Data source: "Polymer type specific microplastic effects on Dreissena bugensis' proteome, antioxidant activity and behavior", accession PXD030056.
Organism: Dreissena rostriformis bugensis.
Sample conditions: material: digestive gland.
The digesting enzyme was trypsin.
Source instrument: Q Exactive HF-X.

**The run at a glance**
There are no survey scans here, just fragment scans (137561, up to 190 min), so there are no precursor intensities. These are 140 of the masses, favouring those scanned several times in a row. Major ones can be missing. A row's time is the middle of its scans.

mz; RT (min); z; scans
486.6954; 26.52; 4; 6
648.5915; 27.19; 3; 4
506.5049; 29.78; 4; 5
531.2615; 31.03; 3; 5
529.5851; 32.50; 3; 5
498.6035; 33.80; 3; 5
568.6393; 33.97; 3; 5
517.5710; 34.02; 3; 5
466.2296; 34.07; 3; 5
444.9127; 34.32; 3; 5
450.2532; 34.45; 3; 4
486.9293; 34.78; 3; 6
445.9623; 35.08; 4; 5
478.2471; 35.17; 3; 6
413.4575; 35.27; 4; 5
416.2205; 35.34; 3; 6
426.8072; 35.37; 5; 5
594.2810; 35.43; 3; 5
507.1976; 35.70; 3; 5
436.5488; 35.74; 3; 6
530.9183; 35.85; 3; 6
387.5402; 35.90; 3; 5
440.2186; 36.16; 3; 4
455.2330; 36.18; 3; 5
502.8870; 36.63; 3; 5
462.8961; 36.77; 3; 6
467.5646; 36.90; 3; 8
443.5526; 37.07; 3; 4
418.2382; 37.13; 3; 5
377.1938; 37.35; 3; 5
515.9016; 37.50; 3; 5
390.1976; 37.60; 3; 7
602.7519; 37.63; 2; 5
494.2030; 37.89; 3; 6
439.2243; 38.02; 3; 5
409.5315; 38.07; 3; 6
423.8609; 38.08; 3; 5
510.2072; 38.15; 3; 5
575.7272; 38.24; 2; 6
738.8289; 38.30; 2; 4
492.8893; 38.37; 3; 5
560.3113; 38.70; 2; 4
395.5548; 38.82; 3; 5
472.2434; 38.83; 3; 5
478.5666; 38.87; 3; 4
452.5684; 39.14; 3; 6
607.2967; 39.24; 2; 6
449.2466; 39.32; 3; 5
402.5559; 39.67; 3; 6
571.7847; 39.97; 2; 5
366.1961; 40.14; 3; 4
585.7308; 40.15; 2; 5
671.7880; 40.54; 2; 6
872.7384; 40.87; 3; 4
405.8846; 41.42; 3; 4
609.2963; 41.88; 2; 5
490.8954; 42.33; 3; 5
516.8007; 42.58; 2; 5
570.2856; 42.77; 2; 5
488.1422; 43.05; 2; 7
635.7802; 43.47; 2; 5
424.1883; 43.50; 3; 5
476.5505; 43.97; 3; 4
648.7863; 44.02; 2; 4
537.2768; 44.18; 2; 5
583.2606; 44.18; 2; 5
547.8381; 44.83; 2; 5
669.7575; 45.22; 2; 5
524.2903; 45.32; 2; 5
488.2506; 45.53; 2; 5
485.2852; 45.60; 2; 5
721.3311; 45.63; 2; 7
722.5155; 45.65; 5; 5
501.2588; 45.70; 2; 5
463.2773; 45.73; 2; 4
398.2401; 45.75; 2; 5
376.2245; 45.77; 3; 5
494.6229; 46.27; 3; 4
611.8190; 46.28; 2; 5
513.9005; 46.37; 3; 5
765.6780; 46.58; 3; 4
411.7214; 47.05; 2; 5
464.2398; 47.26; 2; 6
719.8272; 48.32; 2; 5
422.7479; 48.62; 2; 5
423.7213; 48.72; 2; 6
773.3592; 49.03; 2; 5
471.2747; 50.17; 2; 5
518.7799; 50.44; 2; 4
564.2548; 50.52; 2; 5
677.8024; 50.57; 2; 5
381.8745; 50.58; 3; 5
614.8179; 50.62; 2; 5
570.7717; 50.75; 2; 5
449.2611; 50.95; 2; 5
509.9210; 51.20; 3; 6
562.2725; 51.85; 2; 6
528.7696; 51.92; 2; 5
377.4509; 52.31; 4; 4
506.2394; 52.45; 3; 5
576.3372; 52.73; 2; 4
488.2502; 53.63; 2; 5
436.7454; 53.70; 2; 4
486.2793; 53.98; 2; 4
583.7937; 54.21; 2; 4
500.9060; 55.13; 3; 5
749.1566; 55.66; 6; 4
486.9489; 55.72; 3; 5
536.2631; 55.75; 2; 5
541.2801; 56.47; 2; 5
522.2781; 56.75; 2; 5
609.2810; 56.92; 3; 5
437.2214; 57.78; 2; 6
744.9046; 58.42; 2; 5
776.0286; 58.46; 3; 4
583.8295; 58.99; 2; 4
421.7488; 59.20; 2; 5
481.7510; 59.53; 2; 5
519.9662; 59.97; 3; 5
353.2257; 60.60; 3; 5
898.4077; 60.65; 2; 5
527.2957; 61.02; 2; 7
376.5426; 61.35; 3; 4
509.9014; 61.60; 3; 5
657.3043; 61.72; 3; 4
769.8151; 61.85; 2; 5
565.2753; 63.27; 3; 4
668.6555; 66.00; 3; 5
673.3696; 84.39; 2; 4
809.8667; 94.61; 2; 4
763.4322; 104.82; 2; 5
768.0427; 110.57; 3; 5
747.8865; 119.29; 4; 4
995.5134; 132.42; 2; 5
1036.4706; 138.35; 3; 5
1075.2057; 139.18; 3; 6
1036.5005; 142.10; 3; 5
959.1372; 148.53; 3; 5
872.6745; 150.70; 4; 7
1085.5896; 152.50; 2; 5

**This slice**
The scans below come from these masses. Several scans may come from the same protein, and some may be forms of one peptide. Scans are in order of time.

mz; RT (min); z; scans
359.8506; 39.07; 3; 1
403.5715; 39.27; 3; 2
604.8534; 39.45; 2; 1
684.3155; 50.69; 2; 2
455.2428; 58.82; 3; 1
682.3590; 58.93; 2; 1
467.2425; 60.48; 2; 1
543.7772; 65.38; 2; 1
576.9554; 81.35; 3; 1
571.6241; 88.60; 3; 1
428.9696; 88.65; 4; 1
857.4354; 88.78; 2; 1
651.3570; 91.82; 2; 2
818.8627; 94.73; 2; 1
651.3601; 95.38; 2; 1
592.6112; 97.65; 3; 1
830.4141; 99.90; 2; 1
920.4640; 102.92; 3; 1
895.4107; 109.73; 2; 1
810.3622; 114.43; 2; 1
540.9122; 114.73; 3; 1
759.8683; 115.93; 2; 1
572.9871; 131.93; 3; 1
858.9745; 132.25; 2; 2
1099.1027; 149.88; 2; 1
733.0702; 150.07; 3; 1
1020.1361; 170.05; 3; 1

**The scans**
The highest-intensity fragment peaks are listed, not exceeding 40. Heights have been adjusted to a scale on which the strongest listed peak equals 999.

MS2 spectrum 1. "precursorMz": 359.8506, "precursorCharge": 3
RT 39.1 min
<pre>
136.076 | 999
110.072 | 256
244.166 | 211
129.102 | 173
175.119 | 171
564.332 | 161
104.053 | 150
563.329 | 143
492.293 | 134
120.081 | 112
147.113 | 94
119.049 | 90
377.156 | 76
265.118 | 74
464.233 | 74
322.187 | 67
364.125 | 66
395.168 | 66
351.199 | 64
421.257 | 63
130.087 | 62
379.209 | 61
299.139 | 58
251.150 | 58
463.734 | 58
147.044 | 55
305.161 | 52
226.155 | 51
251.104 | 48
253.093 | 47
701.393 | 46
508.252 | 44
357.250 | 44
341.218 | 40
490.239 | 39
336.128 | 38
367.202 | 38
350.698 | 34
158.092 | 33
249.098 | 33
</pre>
Fragment annotation: 110.072 = imm(H), 129.102 = y1-H2O, 130.087 = y1-NH3, 136.076 = imm(Y), 147.113 = y1, 226.155 = y2-H2O, 244.166 = y2, 251.150 = int HL, 299.139 = a2, 357.250 = y3, 367.202 = y6-H2O(2+), 377.156 = int EQH-H2O, 379.209 = int QHL, 395.168 = int EQH, 508.252 = int EQHL
Sequence: YYEQHLPK, probability 90%
From: Uncharacterized protein (DPMN_026635, A0A9D4LRI0, Dreissena polymorpha)

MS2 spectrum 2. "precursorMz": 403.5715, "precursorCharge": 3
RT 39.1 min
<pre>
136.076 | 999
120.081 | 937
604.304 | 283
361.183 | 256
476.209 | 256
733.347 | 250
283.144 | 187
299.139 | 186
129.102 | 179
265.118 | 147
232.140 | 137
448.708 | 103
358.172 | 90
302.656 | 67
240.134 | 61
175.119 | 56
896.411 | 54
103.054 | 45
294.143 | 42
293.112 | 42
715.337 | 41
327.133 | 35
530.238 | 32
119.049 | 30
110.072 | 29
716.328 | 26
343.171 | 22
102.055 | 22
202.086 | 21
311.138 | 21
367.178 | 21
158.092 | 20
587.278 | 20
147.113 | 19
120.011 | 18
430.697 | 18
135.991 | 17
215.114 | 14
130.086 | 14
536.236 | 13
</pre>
Fragment annotation: 102.055 = imm(E), 110.072 = imm(H), 129.102 = y1-H2O, 130.086 = y1-NH3, 147.113 = y1
Sequence: KAEIHELLQK, probability 60%; else other, probability 40%
From: Protein MIX23 (DPMN_044999, A0A9D4D5G1, Dreissena polymorpha), if the peptide is right

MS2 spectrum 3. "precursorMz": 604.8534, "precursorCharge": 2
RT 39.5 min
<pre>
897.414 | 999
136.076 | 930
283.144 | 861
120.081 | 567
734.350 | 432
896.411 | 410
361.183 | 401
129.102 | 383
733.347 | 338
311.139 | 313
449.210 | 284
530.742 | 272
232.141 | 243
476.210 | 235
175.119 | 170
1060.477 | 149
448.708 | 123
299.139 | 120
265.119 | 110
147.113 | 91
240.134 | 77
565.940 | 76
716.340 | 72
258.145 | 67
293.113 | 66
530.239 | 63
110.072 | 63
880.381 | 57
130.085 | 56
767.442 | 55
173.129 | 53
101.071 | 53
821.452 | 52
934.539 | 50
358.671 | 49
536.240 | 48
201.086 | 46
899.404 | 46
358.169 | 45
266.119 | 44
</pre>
Fragment annotation: 101.071 = imm(Q), 110.072 = imm(H), 129.102 = y1-H2O, 130.085 = y1-NH3, 147.113 = y1, 258.145 = y2-NH3, 767.442 = y6, 821.452 = b7, 934.539 = b8
Sequence: KAEIHELLQK, probability 50%; else IVGHVSDLLQK, probability 40%
From: Protein MIX23 (DPMN_044999, A0A9D4D5G1, Dreissena polymorpha), if the peptide is right

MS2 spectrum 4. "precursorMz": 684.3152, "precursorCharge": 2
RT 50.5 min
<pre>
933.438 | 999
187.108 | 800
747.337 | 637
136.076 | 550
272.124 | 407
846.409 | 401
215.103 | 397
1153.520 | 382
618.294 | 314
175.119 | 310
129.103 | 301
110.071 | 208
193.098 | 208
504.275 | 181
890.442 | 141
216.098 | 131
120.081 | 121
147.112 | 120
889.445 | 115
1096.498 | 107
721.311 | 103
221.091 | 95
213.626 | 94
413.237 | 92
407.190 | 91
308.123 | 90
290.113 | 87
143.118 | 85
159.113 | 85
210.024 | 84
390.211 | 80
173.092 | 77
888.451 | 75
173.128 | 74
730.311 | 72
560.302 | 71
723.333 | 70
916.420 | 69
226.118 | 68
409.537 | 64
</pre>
Fragment annotation: 136.076 = imm(Y), 175.119 = y1, 187.108 = a2, 193.098 = int GY-CO, 215.103 = b2, 216.098 = int NT, 221.091 = int GY, 272.124 = b3, 290.113 = int GYS-H2O, 308.123 = int GYS, 390.211 = y3, 407.190 = int VGYS, 618.294 = y5, 730.311 = y6-NH3, 747.337 = y6, 846.409 = y7, 916.420 = y8-NH3, 933.438 = y8, 1096.498 = y9, 1153.520 = y10
Sequence: DVGYSVENNNTR, probability 99%
From: Uncharacterized protein (DPMN_026635, A0A9D4LRI0, Dreissena polymorpha)

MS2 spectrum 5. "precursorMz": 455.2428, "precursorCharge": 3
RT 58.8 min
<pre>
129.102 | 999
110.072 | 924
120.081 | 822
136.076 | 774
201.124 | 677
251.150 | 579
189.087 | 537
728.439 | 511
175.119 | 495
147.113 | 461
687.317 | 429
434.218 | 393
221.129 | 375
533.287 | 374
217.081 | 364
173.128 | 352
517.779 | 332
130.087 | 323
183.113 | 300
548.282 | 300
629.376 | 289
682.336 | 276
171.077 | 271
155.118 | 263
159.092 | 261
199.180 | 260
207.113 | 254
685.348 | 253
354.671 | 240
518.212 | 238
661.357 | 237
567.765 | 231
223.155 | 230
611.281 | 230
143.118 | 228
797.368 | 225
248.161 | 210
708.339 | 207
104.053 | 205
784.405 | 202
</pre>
Fragment annotation: 110.072 = imm(H), 129.102 = y1-H2O, 130.087 = y1-NH3, 147.113 = y1, 159.092 = imm(W), 189.087 = a2, 217.081 = b2, 248.161 = y2, 517.779 = y8(2+), 548.282 = y4, 661.357 = b6-H2O, 685.348 = y5, 784.405 = y6
Sequence: SELHLVHWNTK, probability 99%
From: Carbonic anhydrase (DPMN_170993, A0A9D4DYE4, Dreissena polymorpha)

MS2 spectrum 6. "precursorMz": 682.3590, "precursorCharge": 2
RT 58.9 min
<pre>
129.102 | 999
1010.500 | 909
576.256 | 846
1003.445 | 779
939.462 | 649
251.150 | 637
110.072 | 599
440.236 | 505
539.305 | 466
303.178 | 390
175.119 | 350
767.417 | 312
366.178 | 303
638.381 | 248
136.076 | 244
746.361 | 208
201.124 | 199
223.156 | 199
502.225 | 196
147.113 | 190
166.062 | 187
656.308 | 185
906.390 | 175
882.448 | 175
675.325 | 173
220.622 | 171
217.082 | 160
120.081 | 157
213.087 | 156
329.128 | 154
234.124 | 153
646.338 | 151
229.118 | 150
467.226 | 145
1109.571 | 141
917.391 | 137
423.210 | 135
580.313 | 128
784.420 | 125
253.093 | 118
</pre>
Same neutral mass as scan 5, in a different charge state and at about the same time. Shared peaks include scan 5's b2, y1 and y6.
Fragment annotation: 110.072 = imm(H), 129.102 = y1-H2O, 147.113 = y1, 217.082 = b2, 467.226 = b4, 580.313 = b5, 784.420 = y6
Sequence: SELHLVHWNTK, probability 55%; else other, probability 45%
From: Carbonic anhydrase (DPMN_170993, A0A9D4DYE4, Dreissena polymorpha), if the peptide is right

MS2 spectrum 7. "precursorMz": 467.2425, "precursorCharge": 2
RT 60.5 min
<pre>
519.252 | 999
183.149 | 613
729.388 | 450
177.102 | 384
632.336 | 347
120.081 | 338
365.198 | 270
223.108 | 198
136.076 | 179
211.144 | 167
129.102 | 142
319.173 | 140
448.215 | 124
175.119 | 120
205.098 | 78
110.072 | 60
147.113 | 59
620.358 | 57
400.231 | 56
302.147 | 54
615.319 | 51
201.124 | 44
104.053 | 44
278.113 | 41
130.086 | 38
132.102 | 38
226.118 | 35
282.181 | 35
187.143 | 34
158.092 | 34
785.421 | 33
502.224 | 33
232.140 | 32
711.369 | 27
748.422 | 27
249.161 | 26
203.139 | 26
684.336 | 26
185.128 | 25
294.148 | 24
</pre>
Fragment annotation: 120.081 = imm(F), 158.092 = y1-NH3, 175.119 = y1, 177.102 = a2, 183.149 = int PI-CO, 185.128 = int IA, 205.098 = b2, 211.144 = int PI, 282.181 = int PIA, 302.147 = b3, 319.173 = y3, 365.198 = y7(2+), 448.215 = y4, 502.224 = y5-NH3, 519.252 = y5, 615.319 = b6, 632.336 = y6, 729.388 = y7
Sequence: GFPIAEGSR, probability 99%
From: Carbonic anhydrase (DPMN_170993, A0A9D4DYE4, Dreissena polymorpha)

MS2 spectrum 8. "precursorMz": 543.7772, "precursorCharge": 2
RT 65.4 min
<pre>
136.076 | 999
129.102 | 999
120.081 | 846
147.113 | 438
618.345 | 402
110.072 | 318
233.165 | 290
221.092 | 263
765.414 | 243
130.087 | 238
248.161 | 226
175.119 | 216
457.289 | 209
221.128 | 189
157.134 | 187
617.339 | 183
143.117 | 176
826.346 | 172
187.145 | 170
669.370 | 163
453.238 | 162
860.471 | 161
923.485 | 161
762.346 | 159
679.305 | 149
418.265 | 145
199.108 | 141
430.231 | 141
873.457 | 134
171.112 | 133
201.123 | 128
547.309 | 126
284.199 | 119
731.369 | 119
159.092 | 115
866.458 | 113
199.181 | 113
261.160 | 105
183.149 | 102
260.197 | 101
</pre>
Fragment annotation: 120.081 = imm(F), 129.102 = y1-H2O, 130.087 = y1-NH3, 136.076 = imm(Y), 143.117 = int AV-CO, 147.113 = y1, 171.112 = int AV, 201.123 = int VT, 221.092 = b2, 248.161 = y2, 418.265 = y4, 453.238 = y9-H2O(2+), 547.309 = y5, 618.345 = y6, 765.414 = y7, 866.458 = y8, 923.485 = y9
Sequence: YGTFAEAVTK, probability 99%
From: a variant or close relative of Carbonic anhydrase (DPMN_170993, A0A9D4DYE4, Dreissena polymorpha)

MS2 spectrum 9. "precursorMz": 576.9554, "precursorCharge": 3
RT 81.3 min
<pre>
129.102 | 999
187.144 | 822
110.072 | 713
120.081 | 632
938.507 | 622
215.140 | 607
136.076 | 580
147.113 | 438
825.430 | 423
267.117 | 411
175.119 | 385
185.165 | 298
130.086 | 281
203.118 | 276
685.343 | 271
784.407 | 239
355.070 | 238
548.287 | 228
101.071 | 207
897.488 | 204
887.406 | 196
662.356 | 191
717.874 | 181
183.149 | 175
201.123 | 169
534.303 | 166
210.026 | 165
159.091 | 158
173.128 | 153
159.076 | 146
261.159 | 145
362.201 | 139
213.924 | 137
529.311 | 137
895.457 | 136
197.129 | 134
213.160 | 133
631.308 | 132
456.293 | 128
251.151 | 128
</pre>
Against scan 5, this peptide measures about 365.14 Da heavier. Recurring here: that scan's y1, y4, y5 and y6.
Fragment annotation: 110.072 = imm(H), 120.081 = imm(F), 129.102 = y1-H2O, 130.086 = y1-NH3, 147.113 = y1, 159.091 = imm(W), 267.117 = a2, 362.201 = y3, 548.287 = y4, 631.308 = b6-CH4SO, 685.343 = y5, 717.874 = y12(2+), 784.407 = y6, 897.488 = y7
Sequence: M(ox)FASELHLVHWNTK, probability 99%
From: Carbonic anhydrase (DPMN_170993, A0A9D4DYE4, Dreissena polymorpha)

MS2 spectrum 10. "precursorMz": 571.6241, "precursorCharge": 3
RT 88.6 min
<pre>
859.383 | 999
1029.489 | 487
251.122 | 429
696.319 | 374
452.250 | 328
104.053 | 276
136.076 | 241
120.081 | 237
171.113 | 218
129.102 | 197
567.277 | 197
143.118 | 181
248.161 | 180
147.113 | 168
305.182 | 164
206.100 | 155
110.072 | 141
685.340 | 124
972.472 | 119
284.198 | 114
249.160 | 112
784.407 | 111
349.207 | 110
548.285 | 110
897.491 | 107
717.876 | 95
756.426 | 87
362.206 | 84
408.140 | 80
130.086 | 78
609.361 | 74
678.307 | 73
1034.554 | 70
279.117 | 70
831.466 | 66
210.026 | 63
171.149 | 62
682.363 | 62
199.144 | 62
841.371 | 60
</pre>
Against scan 9, this peptide measures about 15.99 Da lighter. The peaks in common include scan 9's y1, y3, y4, y5, y6, y7 and y12(2+).
Fragment annotation: 104.053 = imm(M), 110.072 = imm(H), 120.081 = imm(F), 129.102 = y1-H2O, 130.086 = y1-NH3, 147.113 = y1, 248.161 = y2, 251.122 = a2, 279.117 = b2, 362.206 = y3, 548.285 = y4, 682.363 = y11(2+), 685.340 = y5, 717.876 = y12(2+), 784.407 = y6, 897.491 = y7, 1034.554 = y8
Sequence: MFASELHLVHWNTK, probability 99%
From: Carbonic anhydrase (DPMN_170993, A0A9D4DYE4, Dreissena polymorpha)
Apparently also in the isolation window: LGIYEDFGTK, charge 2, m/z 571.79; its peaks: 171.113 = b2, 284.198 = b3, 305.182 = y3, 452.250 = y4, 567.277 = y5, 696.319 = y6, 859.383 = y7, 972.472 = y8, 1029.489 = y9

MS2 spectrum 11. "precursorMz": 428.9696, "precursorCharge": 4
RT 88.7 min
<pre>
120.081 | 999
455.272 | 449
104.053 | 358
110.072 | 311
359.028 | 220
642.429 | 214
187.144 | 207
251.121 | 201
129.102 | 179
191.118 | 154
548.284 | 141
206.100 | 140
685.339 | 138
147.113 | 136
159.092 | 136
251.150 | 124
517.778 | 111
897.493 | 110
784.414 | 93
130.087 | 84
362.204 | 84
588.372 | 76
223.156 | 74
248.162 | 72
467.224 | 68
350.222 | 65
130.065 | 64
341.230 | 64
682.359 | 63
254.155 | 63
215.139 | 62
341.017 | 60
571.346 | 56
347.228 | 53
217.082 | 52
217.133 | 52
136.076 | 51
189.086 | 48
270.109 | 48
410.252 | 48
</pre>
The same neutral mass as scan 10, in a different charge state and at about the same time. The peaks in common include that scan's y1, y2, y3, y4, y5, y6, y7 and y11(2+).
Fragment annotation: 104.053 = imm(M), 110.072 = imm(H), 120.081 = imm(F), 129.102 = y1-H2O, 130.087 = y1-NH3, 147.113 = y1, 159.092 = imm(W), 189.086 = int SE-CO, 217.082 = int SE, 223.156 = int LH-CO, 248.162 = y2, 251.121 = a2, 251.150 = int LH, 362.204 = y3, 467.224 = int SELH, 517.778 = y8(2+), 548.284 = y4, 682.359 = y11(2+), 685.339 = y5, 784.414 = y6, 897.493 = y7
Sequence: MFASELHLVHWNTK, probability 95%
From: Carbonic anhydrase (DPMN_170993, A0A9D4DYE4, Dreissena polymorpha)

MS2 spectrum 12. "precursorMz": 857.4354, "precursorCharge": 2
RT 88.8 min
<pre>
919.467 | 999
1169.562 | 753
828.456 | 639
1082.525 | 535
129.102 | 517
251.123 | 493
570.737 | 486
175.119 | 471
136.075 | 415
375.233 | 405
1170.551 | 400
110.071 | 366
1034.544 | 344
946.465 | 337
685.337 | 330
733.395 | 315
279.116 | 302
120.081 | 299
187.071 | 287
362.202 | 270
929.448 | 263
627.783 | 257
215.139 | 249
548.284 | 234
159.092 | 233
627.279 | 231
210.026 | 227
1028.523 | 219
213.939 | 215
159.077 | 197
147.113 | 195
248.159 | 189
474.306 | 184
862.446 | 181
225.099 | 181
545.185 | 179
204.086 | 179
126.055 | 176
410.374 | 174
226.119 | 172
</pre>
Fragment annotation: 110.071 = imm(H), 120.081 = imm(F), 129.102 = y1-H2O, 147.113 = y1, 159.092 = imm(W), 248.159 = y2, 251.123 = a2, 279.116 = b2, 362.202 = y3, 548.284 = y4, 685.337 = y5, 929.448 = b8, 1028.523 = b9, 1034.544 = y8
Sequence: MFASELHLVHWNTK isolated at M+1, probability 99%
From: Carbonic anhydrase (DPMN_170993, A0A9D4DYE4, Dreissena polymorpha)

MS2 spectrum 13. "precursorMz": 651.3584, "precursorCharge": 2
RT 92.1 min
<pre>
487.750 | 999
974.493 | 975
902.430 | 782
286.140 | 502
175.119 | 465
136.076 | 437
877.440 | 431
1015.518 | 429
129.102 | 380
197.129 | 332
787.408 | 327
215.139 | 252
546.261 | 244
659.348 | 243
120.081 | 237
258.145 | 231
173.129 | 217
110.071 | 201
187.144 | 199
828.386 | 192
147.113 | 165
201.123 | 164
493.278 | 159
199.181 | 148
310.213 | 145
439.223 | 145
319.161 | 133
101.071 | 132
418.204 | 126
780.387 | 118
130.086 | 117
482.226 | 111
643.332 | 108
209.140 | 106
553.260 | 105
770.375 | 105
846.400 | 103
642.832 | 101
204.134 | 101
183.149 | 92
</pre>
Fragment annotation: 129.102 = y1-H2O, 130.086 = y1-NH3, 136.076 = imm(Y), 147.113 = y1, 187.144 = a2, 197.129 = b2-H2O, 215.139 = b2, 310.213 = b3-H2O, 319.161 = y3, 439.223 = y8(2+), 482.226 = y4, 487.750 = y9(2+), 493.278 = int PPNLA, 553.260 = y5, 780.387 = y7, 877.440 = y8, 974.493 = y9
Sequence: LTIPPNLAYGDK, probability 99%
From: peptidylprolyl isomerase (DPMN_182444, A0A9D4DE77, Dreissena polymorpha)

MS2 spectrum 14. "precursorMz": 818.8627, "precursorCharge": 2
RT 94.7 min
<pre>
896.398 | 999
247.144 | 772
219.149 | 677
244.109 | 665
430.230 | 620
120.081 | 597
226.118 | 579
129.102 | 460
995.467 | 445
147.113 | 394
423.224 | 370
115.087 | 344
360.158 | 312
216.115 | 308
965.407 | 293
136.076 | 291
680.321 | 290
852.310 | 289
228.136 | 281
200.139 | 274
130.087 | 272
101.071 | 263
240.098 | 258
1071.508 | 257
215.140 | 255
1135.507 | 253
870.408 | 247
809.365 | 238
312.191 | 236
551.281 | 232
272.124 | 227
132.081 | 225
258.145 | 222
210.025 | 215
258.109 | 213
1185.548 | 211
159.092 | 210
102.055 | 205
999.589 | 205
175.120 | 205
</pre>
Fragment annotation: 101.071 = imm(Q), 102.055 = imm(E), 129.102 = y1-H2O, 130.087 = y1-NH3, 147.113 = y1, 159.092 = imm(W), 216.115 = a2, 244.109 = b2, 258.145 = y2-H2O, 430.230 = y4, 809.365 = precursor-H2O(2+), 852.310 = y7, 965.407 = y8, 1071.508 = y10-CH4SO, 1135.507 = y10
Sequence: GWEQGLLDM(ox)C(cam)PGEK isolated at M+1, probability 90%
From: peptidylprolyl isomerase (DPMN_182444, A0A9D4DE77, Dreissena polymorpha)

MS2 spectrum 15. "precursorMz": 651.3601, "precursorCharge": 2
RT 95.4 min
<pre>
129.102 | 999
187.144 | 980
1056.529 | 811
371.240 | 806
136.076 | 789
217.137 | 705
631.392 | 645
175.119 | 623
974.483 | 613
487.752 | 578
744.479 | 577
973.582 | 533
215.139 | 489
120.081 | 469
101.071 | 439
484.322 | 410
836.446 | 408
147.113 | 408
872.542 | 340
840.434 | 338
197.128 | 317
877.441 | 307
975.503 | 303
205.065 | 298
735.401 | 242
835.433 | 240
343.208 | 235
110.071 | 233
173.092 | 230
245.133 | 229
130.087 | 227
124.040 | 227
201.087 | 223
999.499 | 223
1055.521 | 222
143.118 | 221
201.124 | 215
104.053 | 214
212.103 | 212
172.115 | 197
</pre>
Same precursor as scan 13, but 3 min later. Shared peaks include that scan's b2, y1, y8 and y9(2+).
Fragment annotation: 129.102 = y1-H2O, 130.087 = y1-NH3, 136.076 = imm(Y), 147.113 = y1, 187.144 = a2, 197.128 = b2-H2O, 215.139 = b2, 487.752 = y9(2+), 877.441 = y8
Sequence: LTIPPNLAYGDK, probability 90%
From: peptidylprolyl isomerase (DPMN_182444, A0A9D4DE77, Dreissena polymorpha)

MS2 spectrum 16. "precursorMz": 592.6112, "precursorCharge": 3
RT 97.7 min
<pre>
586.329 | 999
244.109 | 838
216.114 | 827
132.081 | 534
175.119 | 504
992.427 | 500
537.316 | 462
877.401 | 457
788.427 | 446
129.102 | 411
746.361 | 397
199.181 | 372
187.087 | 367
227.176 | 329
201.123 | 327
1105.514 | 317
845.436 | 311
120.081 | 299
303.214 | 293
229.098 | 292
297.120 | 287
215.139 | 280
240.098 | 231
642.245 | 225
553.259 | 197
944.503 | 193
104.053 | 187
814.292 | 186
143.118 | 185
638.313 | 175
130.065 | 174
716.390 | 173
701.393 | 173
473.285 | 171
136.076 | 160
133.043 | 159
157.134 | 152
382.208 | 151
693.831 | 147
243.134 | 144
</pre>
Fragment annotation: 104.053 = imm(M), 133.043 = imm(C(cam)), 175.119 = y1, 199.181 = int LL-CO, 216.114 = a2, 227.176 = int LL, 244.109 = b2, 303.214 = y2, 553.259 = y9(2+), 586.329 = y5, 638.313 = y11(2+), 693.831 = y12-NH3(2+), 746.361 = y6, 877.401 = y7, 992.427 = y8, 1105.514 = y9
Sequence: GWEQGLLDMC(cam)PGEKR, probability 99%
From: peptidylprolyl isomerase (DPMN_182444, A0A9D4DE77, Dreissena polymorpha)

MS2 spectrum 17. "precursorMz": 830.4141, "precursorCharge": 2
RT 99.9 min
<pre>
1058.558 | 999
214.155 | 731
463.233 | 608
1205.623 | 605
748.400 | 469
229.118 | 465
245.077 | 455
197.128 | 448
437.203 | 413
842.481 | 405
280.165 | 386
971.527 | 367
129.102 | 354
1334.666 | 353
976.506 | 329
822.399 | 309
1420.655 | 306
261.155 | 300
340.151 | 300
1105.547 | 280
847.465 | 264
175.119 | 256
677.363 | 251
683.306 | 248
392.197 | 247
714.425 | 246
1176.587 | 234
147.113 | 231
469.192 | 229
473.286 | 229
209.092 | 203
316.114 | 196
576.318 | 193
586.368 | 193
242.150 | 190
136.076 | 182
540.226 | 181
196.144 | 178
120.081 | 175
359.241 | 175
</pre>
Fragment annotation: -
Sequence: none found

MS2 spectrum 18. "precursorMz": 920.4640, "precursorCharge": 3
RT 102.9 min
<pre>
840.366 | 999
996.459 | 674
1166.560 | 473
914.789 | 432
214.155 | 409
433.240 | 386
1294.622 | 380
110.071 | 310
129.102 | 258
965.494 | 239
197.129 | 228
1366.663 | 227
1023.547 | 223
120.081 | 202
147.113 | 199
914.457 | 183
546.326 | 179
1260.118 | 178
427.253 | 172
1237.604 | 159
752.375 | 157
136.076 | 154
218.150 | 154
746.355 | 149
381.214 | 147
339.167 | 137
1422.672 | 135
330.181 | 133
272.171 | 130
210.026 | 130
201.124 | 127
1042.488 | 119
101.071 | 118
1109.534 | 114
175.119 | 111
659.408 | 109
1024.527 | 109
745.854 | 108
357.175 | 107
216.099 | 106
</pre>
Fragment annotation: -
Sequence: none found

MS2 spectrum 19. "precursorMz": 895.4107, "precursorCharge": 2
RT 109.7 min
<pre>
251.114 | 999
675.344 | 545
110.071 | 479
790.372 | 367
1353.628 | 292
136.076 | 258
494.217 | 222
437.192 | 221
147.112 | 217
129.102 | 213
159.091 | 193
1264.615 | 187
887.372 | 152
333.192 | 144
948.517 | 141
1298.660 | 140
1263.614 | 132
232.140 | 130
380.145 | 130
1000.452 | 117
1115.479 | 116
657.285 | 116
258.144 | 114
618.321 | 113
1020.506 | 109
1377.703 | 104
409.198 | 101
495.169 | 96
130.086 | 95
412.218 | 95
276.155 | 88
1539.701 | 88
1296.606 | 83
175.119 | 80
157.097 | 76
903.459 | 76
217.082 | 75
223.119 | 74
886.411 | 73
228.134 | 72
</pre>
Fragment annotation: 110.071 = imm(H), 129.102 = y1-H2O, 130.086 = y1-NH3, 136.076 = imm(Y), 147.112 = y1, 159.091 = imm(W), 217.082 = int TD, 223.119 = a2, 251.114 = b2, 333.192 = y2, 380.145 = int YTD, 409.198 = a3, 437.192 = b3, 494.217 = b4, 618.321 = y5, 657.285 = b5, 675.344 = y6, 886.411 = precursor-H2O(2+), 1115.479 = b9, 1296.606 = y11, 1353.628 = y12, 1539.701 = y13
Sequence: (ac)-AHWGYTDKNGPSTWK, probability 90%
From: Carbonic anhydrase (DPMN_170993, A0A9D4DYE4, Dreissena polymorpha)

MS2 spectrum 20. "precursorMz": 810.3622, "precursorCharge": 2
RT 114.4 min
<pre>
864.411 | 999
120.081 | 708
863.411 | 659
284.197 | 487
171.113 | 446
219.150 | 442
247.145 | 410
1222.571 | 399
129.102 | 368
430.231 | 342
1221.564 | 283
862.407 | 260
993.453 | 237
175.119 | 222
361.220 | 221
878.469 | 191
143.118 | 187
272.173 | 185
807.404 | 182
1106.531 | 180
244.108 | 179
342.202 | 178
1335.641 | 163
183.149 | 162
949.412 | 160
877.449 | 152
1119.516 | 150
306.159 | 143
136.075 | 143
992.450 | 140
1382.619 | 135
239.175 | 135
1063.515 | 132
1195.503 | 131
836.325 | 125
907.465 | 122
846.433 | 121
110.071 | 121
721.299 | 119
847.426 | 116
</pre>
Compared with scan 16, this peptide measures about 156.10 Da lighter. Recurring here: scan 16's b2. Shifted by that mass: that scan's y5 to 430.231 (y4 here), y7 to 721.299 (y6 here), y8 to 836.325 (y7 here), y9 to 949.412 (y8 here).
Fragment annotation: 129.102 = y1-H2O, 244.108 = b2, 430.231 = y4, 721.299 = y6, 836.325 = y7, 949.412 = y8, 1119.516 = y10
Sequence: GWEQGLLDMC(cam)PGEK, probability 90%
From: peptidylprolyl isomerase (DPMN_182444, A0A9D4DE77, Dreissena polymorpha)

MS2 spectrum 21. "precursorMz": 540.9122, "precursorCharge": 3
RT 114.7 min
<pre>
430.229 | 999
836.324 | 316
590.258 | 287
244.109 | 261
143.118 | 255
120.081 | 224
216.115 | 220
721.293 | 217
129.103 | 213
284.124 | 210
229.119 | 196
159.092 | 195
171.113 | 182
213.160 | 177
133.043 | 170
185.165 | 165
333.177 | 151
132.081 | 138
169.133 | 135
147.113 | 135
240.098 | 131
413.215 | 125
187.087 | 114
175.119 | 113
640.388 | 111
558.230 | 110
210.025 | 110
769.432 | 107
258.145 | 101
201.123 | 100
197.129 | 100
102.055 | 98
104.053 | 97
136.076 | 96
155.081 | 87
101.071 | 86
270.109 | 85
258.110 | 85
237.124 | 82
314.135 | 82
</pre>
Fragment annotation: 101.071 = imm(Q), 102.055 = imm(E), 104.053 = imm(M), 129.103 = y1-H2O, 133.043 = imm(C(cam)), 143.118 = int GL-CO, 147.113 = y1, 155.081 = int PG, 159.092 = imm(W), 171.113 = int GL, 201.123 = int LD-CO, 216.115 = a2, 229.119 = int LD, 240.098 = int EQ-H2O, 244.109 = b2, 258.110 = int EQ, 258.145 = y2-H2O, 284.124 = int PGE, 333.177 = y3, 430.229 = y4, 558.230 = b5, 590.258 = y5, 721.293 = y6, 836.324 = y7
Sequence: GWEQGLLDMC(cam)PGEK isolated at M+1, probability 99%
From: peptidylprolyl isomerase (DPMN_182444, A0A9D4DE77, Dreissena polymorpha)

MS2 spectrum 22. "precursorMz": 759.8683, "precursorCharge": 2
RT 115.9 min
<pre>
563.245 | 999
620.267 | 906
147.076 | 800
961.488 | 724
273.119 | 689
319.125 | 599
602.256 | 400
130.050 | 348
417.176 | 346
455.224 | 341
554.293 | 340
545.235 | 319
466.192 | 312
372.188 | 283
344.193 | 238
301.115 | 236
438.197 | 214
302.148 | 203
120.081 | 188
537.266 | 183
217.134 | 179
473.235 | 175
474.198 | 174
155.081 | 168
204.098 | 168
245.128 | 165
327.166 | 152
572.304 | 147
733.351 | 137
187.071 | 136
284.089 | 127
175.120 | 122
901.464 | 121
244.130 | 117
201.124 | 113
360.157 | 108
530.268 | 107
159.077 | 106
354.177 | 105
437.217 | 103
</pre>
Fragment annotation: 120.081 = imm(F), 159.077 = a2, 175.120 = y1, 187.071 = b2, 273.119 = y2-NH3, 437.217 = y3, 961.488 = y8
Sequence: GEGSNLPAWVAFDR, probability 90%
From: DM10 domain-containing protein (DPMN_022667, A0A9D4NPP2, Dreissena polymorpha)

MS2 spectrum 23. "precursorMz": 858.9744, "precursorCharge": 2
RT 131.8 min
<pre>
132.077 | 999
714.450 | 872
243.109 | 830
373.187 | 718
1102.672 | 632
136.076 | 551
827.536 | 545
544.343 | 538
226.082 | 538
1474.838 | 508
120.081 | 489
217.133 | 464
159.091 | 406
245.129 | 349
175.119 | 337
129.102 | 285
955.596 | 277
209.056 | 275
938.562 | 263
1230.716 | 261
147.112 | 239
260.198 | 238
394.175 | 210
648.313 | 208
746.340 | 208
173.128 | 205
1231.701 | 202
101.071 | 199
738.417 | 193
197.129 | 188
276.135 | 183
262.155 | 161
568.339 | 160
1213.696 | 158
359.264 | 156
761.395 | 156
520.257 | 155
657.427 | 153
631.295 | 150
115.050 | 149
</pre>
Fragment annotation: 101.071 = imm(Q), 120.081 = imm(F), 129.102 = y1-H2O, 147.112 = y1, 217.133 = int PF-CO, 226.082 = b2-NH3, 243.109 = b2, 245.129 = int PF, 260.198 = y2, 276.135 = int FQ, 359.264 = y3, 373.187 = int QPF, 520.257 = int PFQF, 544.343 = y5, 648.313 = int PFQFQ, 657.427 = y6, 714.450 = y7, 761.395 = int PFQFQL, 827.536 = y8, 938.562 = y9-NH3, 955.596 = y9, 1102.672 = y10, 1213.696 = y11-NH3, 1230.716 = y11, 1474.838 = y13
Sequence: NQPFQFQLGIGQVIK, probability 99%
From: peptidylprolyl isomerase (DPMN_182444, A0A9D4DE77, Dreissena polymorpha)

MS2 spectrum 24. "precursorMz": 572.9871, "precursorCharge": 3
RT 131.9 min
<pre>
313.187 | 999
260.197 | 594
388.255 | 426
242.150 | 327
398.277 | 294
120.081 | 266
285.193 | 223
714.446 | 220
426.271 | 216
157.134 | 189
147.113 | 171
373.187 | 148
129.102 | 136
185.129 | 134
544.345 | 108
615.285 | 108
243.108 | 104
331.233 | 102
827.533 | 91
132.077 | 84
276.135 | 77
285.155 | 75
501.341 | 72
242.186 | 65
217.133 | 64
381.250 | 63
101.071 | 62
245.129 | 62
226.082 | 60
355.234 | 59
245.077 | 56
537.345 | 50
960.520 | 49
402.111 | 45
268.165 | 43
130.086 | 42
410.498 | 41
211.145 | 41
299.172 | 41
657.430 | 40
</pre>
Same neutral mass as scan 23, in a different charge state and at about the same time. Shared peaks include scan 23's b2, y1, y2, y5, y6, y7 and y8.
Fragment annotation: 101.071 = imm(Q), 120.081 = imm(F), 129.102 = y1-H2O, 130.086 = y1-NH3, 147.113 = y1, 226.082 = b2-NH3, 242.186 = y2-H2O, 243.108 = b2, 260.197 = y2, 285.155 = int GQV, 299.172 = int QLG, 373.187 = int QPF, 544.345 = y5, 615.285 = b5, 657.430 = y6, 714.446 = y7, 827.533 = y8
Sequence: NQPFQFQLGIGQVIK, probability 99%
From: peptidylprolyl isomerase (DPMN_182444, A0A9D4DE77, Dreissena polymorpha)

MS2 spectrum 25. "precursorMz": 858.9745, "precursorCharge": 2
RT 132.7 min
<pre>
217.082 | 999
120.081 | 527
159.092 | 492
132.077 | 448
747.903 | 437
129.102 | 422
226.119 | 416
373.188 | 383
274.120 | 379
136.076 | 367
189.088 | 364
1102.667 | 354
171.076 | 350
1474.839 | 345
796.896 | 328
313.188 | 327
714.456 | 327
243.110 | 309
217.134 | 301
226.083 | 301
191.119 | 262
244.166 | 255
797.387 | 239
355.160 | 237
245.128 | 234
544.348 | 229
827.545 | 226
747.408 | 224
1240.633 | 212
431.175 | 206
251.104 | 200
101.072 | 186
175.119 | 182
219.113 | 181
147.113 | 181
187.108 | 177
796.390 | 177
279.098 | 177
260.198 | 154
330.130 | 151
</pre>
The same precursor as scan 23. The peaks in common include that scan's b2, y1, y2, y5, y7, y8, y10 and y13.
Fragment annotation: 101.072 = imm(Q), 120.081 = imm(F), 129.102 = y1-H2O, 147.113 = y1, 226.083 = b2-NH3, 243.110 = b2, 260.198 = y2, 373.188 = int QPF, 544.348 = y5, 714.456 = y7, 827.545 = y8, 1102.667 = y10, 1474.839 = y13
Sequence: NQPFQFQLGIGQVIK, probability 99%
From: peptidylprolyl isomerase (DPMN_182444, A0A9D4DE77, Dreissena polymorpha)

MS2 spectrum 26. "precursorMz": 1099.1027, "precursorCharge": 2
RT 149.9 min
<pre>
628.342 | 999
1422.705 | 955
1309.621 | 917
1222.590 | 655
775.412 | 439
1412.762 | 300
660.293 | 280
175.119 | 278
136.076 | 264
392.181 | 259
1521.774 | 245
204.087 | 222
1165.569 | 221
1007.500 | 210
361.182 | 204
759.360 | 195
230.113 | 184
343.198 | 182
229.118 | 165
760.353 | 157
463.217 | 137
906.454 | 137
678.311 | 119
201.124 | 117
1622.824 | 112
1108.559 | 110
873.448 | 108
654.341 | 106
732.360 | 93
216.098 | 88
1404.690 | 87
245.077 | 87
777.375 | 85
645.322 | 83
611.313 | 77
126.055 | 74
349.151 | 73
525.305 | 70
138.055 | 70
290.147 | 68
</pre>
Fragment annotation: 230.113 = b2, 343.198 = b3, 654.341 = b6-H2O, 1412.762 = y13
Sequence: TQLIESIPLDDVNVVLVSDK, probability 60%; else IDYATEAALTRQYKALLTR, probability 15%; else other, probability 25%
From: Uncharacterized protein (DPMN_026635, A0A9D4LRI0, Dreissena polymorpha), if the peptide is right
Apparently also in the isolation window: DLYANTVLSGGTTMFPGIADR, charge 2, m/z 1100.04; its peaks: 175.119 = y1, 229.118 = b2, 290.147 = y2, 361.182 = y3, 392.181 = b3, 463.217 = b4, 628.342 = y6, 678.311 = b6, 775.412 = y7, 777.375 = b7, 906.454 = y8, 1007.500 = y9, 1165.569 = y11, 1222.590 = y12, 1309.621 = y13, 1422.705 = y14, 1521.774 = y15, 1622.824 = y16

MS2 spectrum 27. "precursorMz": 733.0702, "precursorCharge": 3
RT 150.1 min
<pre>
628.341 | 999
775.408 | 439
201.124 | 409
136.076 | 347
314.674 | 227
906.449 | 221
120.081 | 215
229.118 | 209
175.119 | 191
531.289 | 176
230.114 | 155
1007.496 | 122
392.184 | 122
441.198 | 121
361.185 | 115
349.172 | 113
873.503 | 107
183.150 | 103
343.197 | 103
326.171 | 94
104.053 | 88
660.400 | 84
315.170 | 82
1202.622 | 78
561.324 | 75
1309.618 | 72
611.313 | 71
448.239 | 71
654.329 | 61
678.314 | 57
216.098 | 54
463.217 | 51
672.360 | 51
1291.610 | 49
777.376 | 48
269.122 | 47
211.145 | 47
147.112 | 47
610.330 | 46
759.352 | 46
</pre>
Fragment annotation: 147.112 = y1, 230.114 = b2, 326.171 = b3-NH3, 343.197 = b3, 349.172 = y3, 448.239 = y4, 561.324 = y5, 660.400 = y6, 672.360 = b6, 873.503 = y8, 1202.622 = y11
Sequence: TQLIESIPLDDVNVVLVSDK, probability 99%
From: Uncharacterized protein (DPMN_026635, A0A9D4LRI0, Dreissena polymorpha)
Apparently also in the isolation window: DLYANTVLSGGTTMFPGIADR, charge 3, m/z 733.69; its peaks: 175.119 = y1, 229.118 = b2, 361.185 = y3, 392.184 = b3, 463.217 = b4, 531.289 = y5, 628.341 = y6, 775.408 = y7, 777.376 = b7, 906.449 = y8, 1007.496 = y9, 1309.618 = y13

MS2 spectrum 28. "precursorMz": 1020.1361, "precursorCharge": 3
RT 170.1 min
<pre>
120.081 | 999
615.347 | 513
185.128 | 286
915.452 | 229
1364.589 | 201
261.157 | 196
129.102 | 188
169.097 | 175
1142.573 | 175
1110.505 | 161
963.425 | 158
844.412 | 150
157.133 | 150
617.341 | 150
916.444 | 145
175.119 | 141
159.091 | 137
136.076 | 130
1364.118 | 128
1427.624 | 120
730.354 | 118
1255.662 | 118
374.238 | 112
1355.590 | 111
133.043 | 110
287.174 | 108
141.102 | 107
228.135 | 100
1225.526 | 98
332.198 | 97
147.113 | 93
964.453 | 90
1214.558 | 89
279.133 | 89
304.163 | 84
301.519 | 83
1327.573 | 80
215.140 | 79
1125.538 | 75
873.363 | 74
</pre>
Fragment annotation: 120.081 = imm(F), 129.102 = y1-H2O, 133.043 = imm(C(cam)), 141.102 = int PA-CO, 147.113 = y1, 157.133 = a2, 159.091 = imm(W), 169.097 = int PA, 185.128 = b2, 215.140 = int LT, 228.135 = int LN, 261.157 = y2, 332.198 = b3, 374.238 = y3, 617.341 = y5, 963.425 = y8, 1110.505 = y9, 1214.558 = y21(2+), 1225.526 = y10, 1355.590 = y24-NH3(2+), 1364.118 = y24(2+), 1427.624 = y12
Sequence: LAFPAMSEDELAKDLTTDFGC(cam)EGWLNK, probability 90%
From: Uncharacterized protein (DPMN_026635, A0A9D4LRI0, Dreissena polymorpha)

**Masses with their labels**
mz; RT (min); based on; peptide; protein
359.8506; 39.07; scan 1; YYEQHLPK; Uncharacterized protein (A0A9D4LRI0)
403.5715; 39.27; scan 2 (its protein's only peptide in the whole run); KAEIHELLQK (uncertain); Protein MIX23 (A0A9D4D5G1), if the peptide is right (rests on one peptide)
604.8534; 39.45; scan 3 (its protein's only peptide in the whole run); KAEIHELLQK (only a guess); Protein MIX23 (A0A9D4D5G1), if the peptide is right (rests on one peptide)
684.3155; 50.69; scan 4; DVGYSVENNNTR; Uncharacterized protein (A0A9D4LRI0)
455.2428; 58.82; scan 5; SELHLVHWNTK; Carbonic anhydrase (A0A9D4DYE4)
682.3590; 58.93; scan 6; SELHLVHWNTK (uncertain); Carbonic anhydrase (A0A9D4DYE4), if the peptide is right
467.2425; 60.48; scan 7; GFPIAEGSR; Carbonic anhydrase (A0A9D4DYE4)
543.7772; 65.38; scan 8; YGTFAEAVTK; a variant or close relative of Carbonic anhydrase (A0A9D4DYE4)
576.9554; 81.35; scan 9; M(ox)FASELHLVHWNTK; Carbonic anhydrase (A0A9D4DYE4)
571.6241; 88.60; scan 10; MFASELHLVHWNTK; Carbonic anhydrase (A0A9D4DYE4)
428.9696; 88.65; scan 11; MFASELHLVHWNTK; Carbonic anhydrase (A0A9D4DYE4)
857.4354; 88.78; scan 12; MFASELHLVHWNTK isolated at M+1; Carbonic anhydrase (A0A9D4DYE4)
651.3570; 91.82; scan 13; LTIPPNLAYGDK; peptidylprolyl isomerase (A0A9D4DE77)
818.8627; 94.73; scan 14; GWEQGLLDM(ox)C(cam)PGEK isolated at M+1; peptidylprolyl isomerase (A0A9D4DE77)
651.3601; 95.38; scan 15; LTIPPNLAYGDK; peptidylprolyl isomerase (A0A9D4DE77)
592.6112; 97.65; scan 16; GWEQGLLDMC(cam)PGEKR; peptidylprolyl isomerase (A0A9D4DE77)
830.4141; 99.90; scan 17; not assigned; -
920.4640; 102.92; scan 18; not assigned; -
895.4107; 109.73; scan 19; (ac)-AHWGYTDKNGPSTWK; Carbonic anhydrase (A0A9D4DYE4)
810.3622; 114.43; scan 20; GWEQGLLDMC(cam)PGEK; peptidylprolyl isomerase (A0A9D4DE77)
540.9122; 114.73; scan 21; GWEQGLLDMC(cam)PGEK isolated at M+1; peptidylprolyl isomerase (A0A9D4DE77)
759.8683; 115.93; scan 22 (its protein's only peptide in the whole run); GEGSNLPAWVAFDR; DM10 domain-containing protein (A0A9D4NPP2) (rests on one peptide)
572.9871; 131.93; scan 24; NQPFQFQLGIGQVIK; peptidylprolyl isomerase (A0A9D4DE77)
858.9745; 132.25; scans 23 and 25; NQPFQFQLGIGQVIK; peptidylprolyl isomerase (A0A9D4DE77)
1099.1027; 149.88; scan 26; TQLIESIPLDDVNVVLVSDK (uncertain); Uncharacterized protein (A0A9D4LRI0), if the peptide is right
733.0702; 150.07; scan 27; TQLIESIPLDDVNVVLVSDK; Uncharacterized protein (A0A9D4LRI0)
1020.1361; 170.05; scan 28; LAFPAMSEDELAKDLTTDFGC(cam)EGWLNK; Uncharacterized protein (A0A9D4LRI0)

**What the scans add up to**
- Scans 1, 4, 27 and 28: 4 peptides of Uncharacterized protein (DPMN_026635, A0A9D4LRI0, Dreissena polymorpha). These scans cover residues 86-93, 168-187, 235-261 and 302-313 of its 371 residues. Scan 26 may belong here too.
- Scans 5, 7, 8, 9, 10, 11, 12 and 19: 5 peptides of Carbonic anhydrase (DPMN_170993, A0A9D4DYE4, Dreissena polymorpha) or of its close relatives. Scan 6 may belong here too.
- Scans 13, 14, 15, 16, 20, 21, 23, 24 and 25: 4 peptides of peptidylprolyl isomerase (DPMN_182444, A0A9D4DE77, Dreissena polymorpha). These scans cover residues 68-97 and 99-110 of its 211 residues.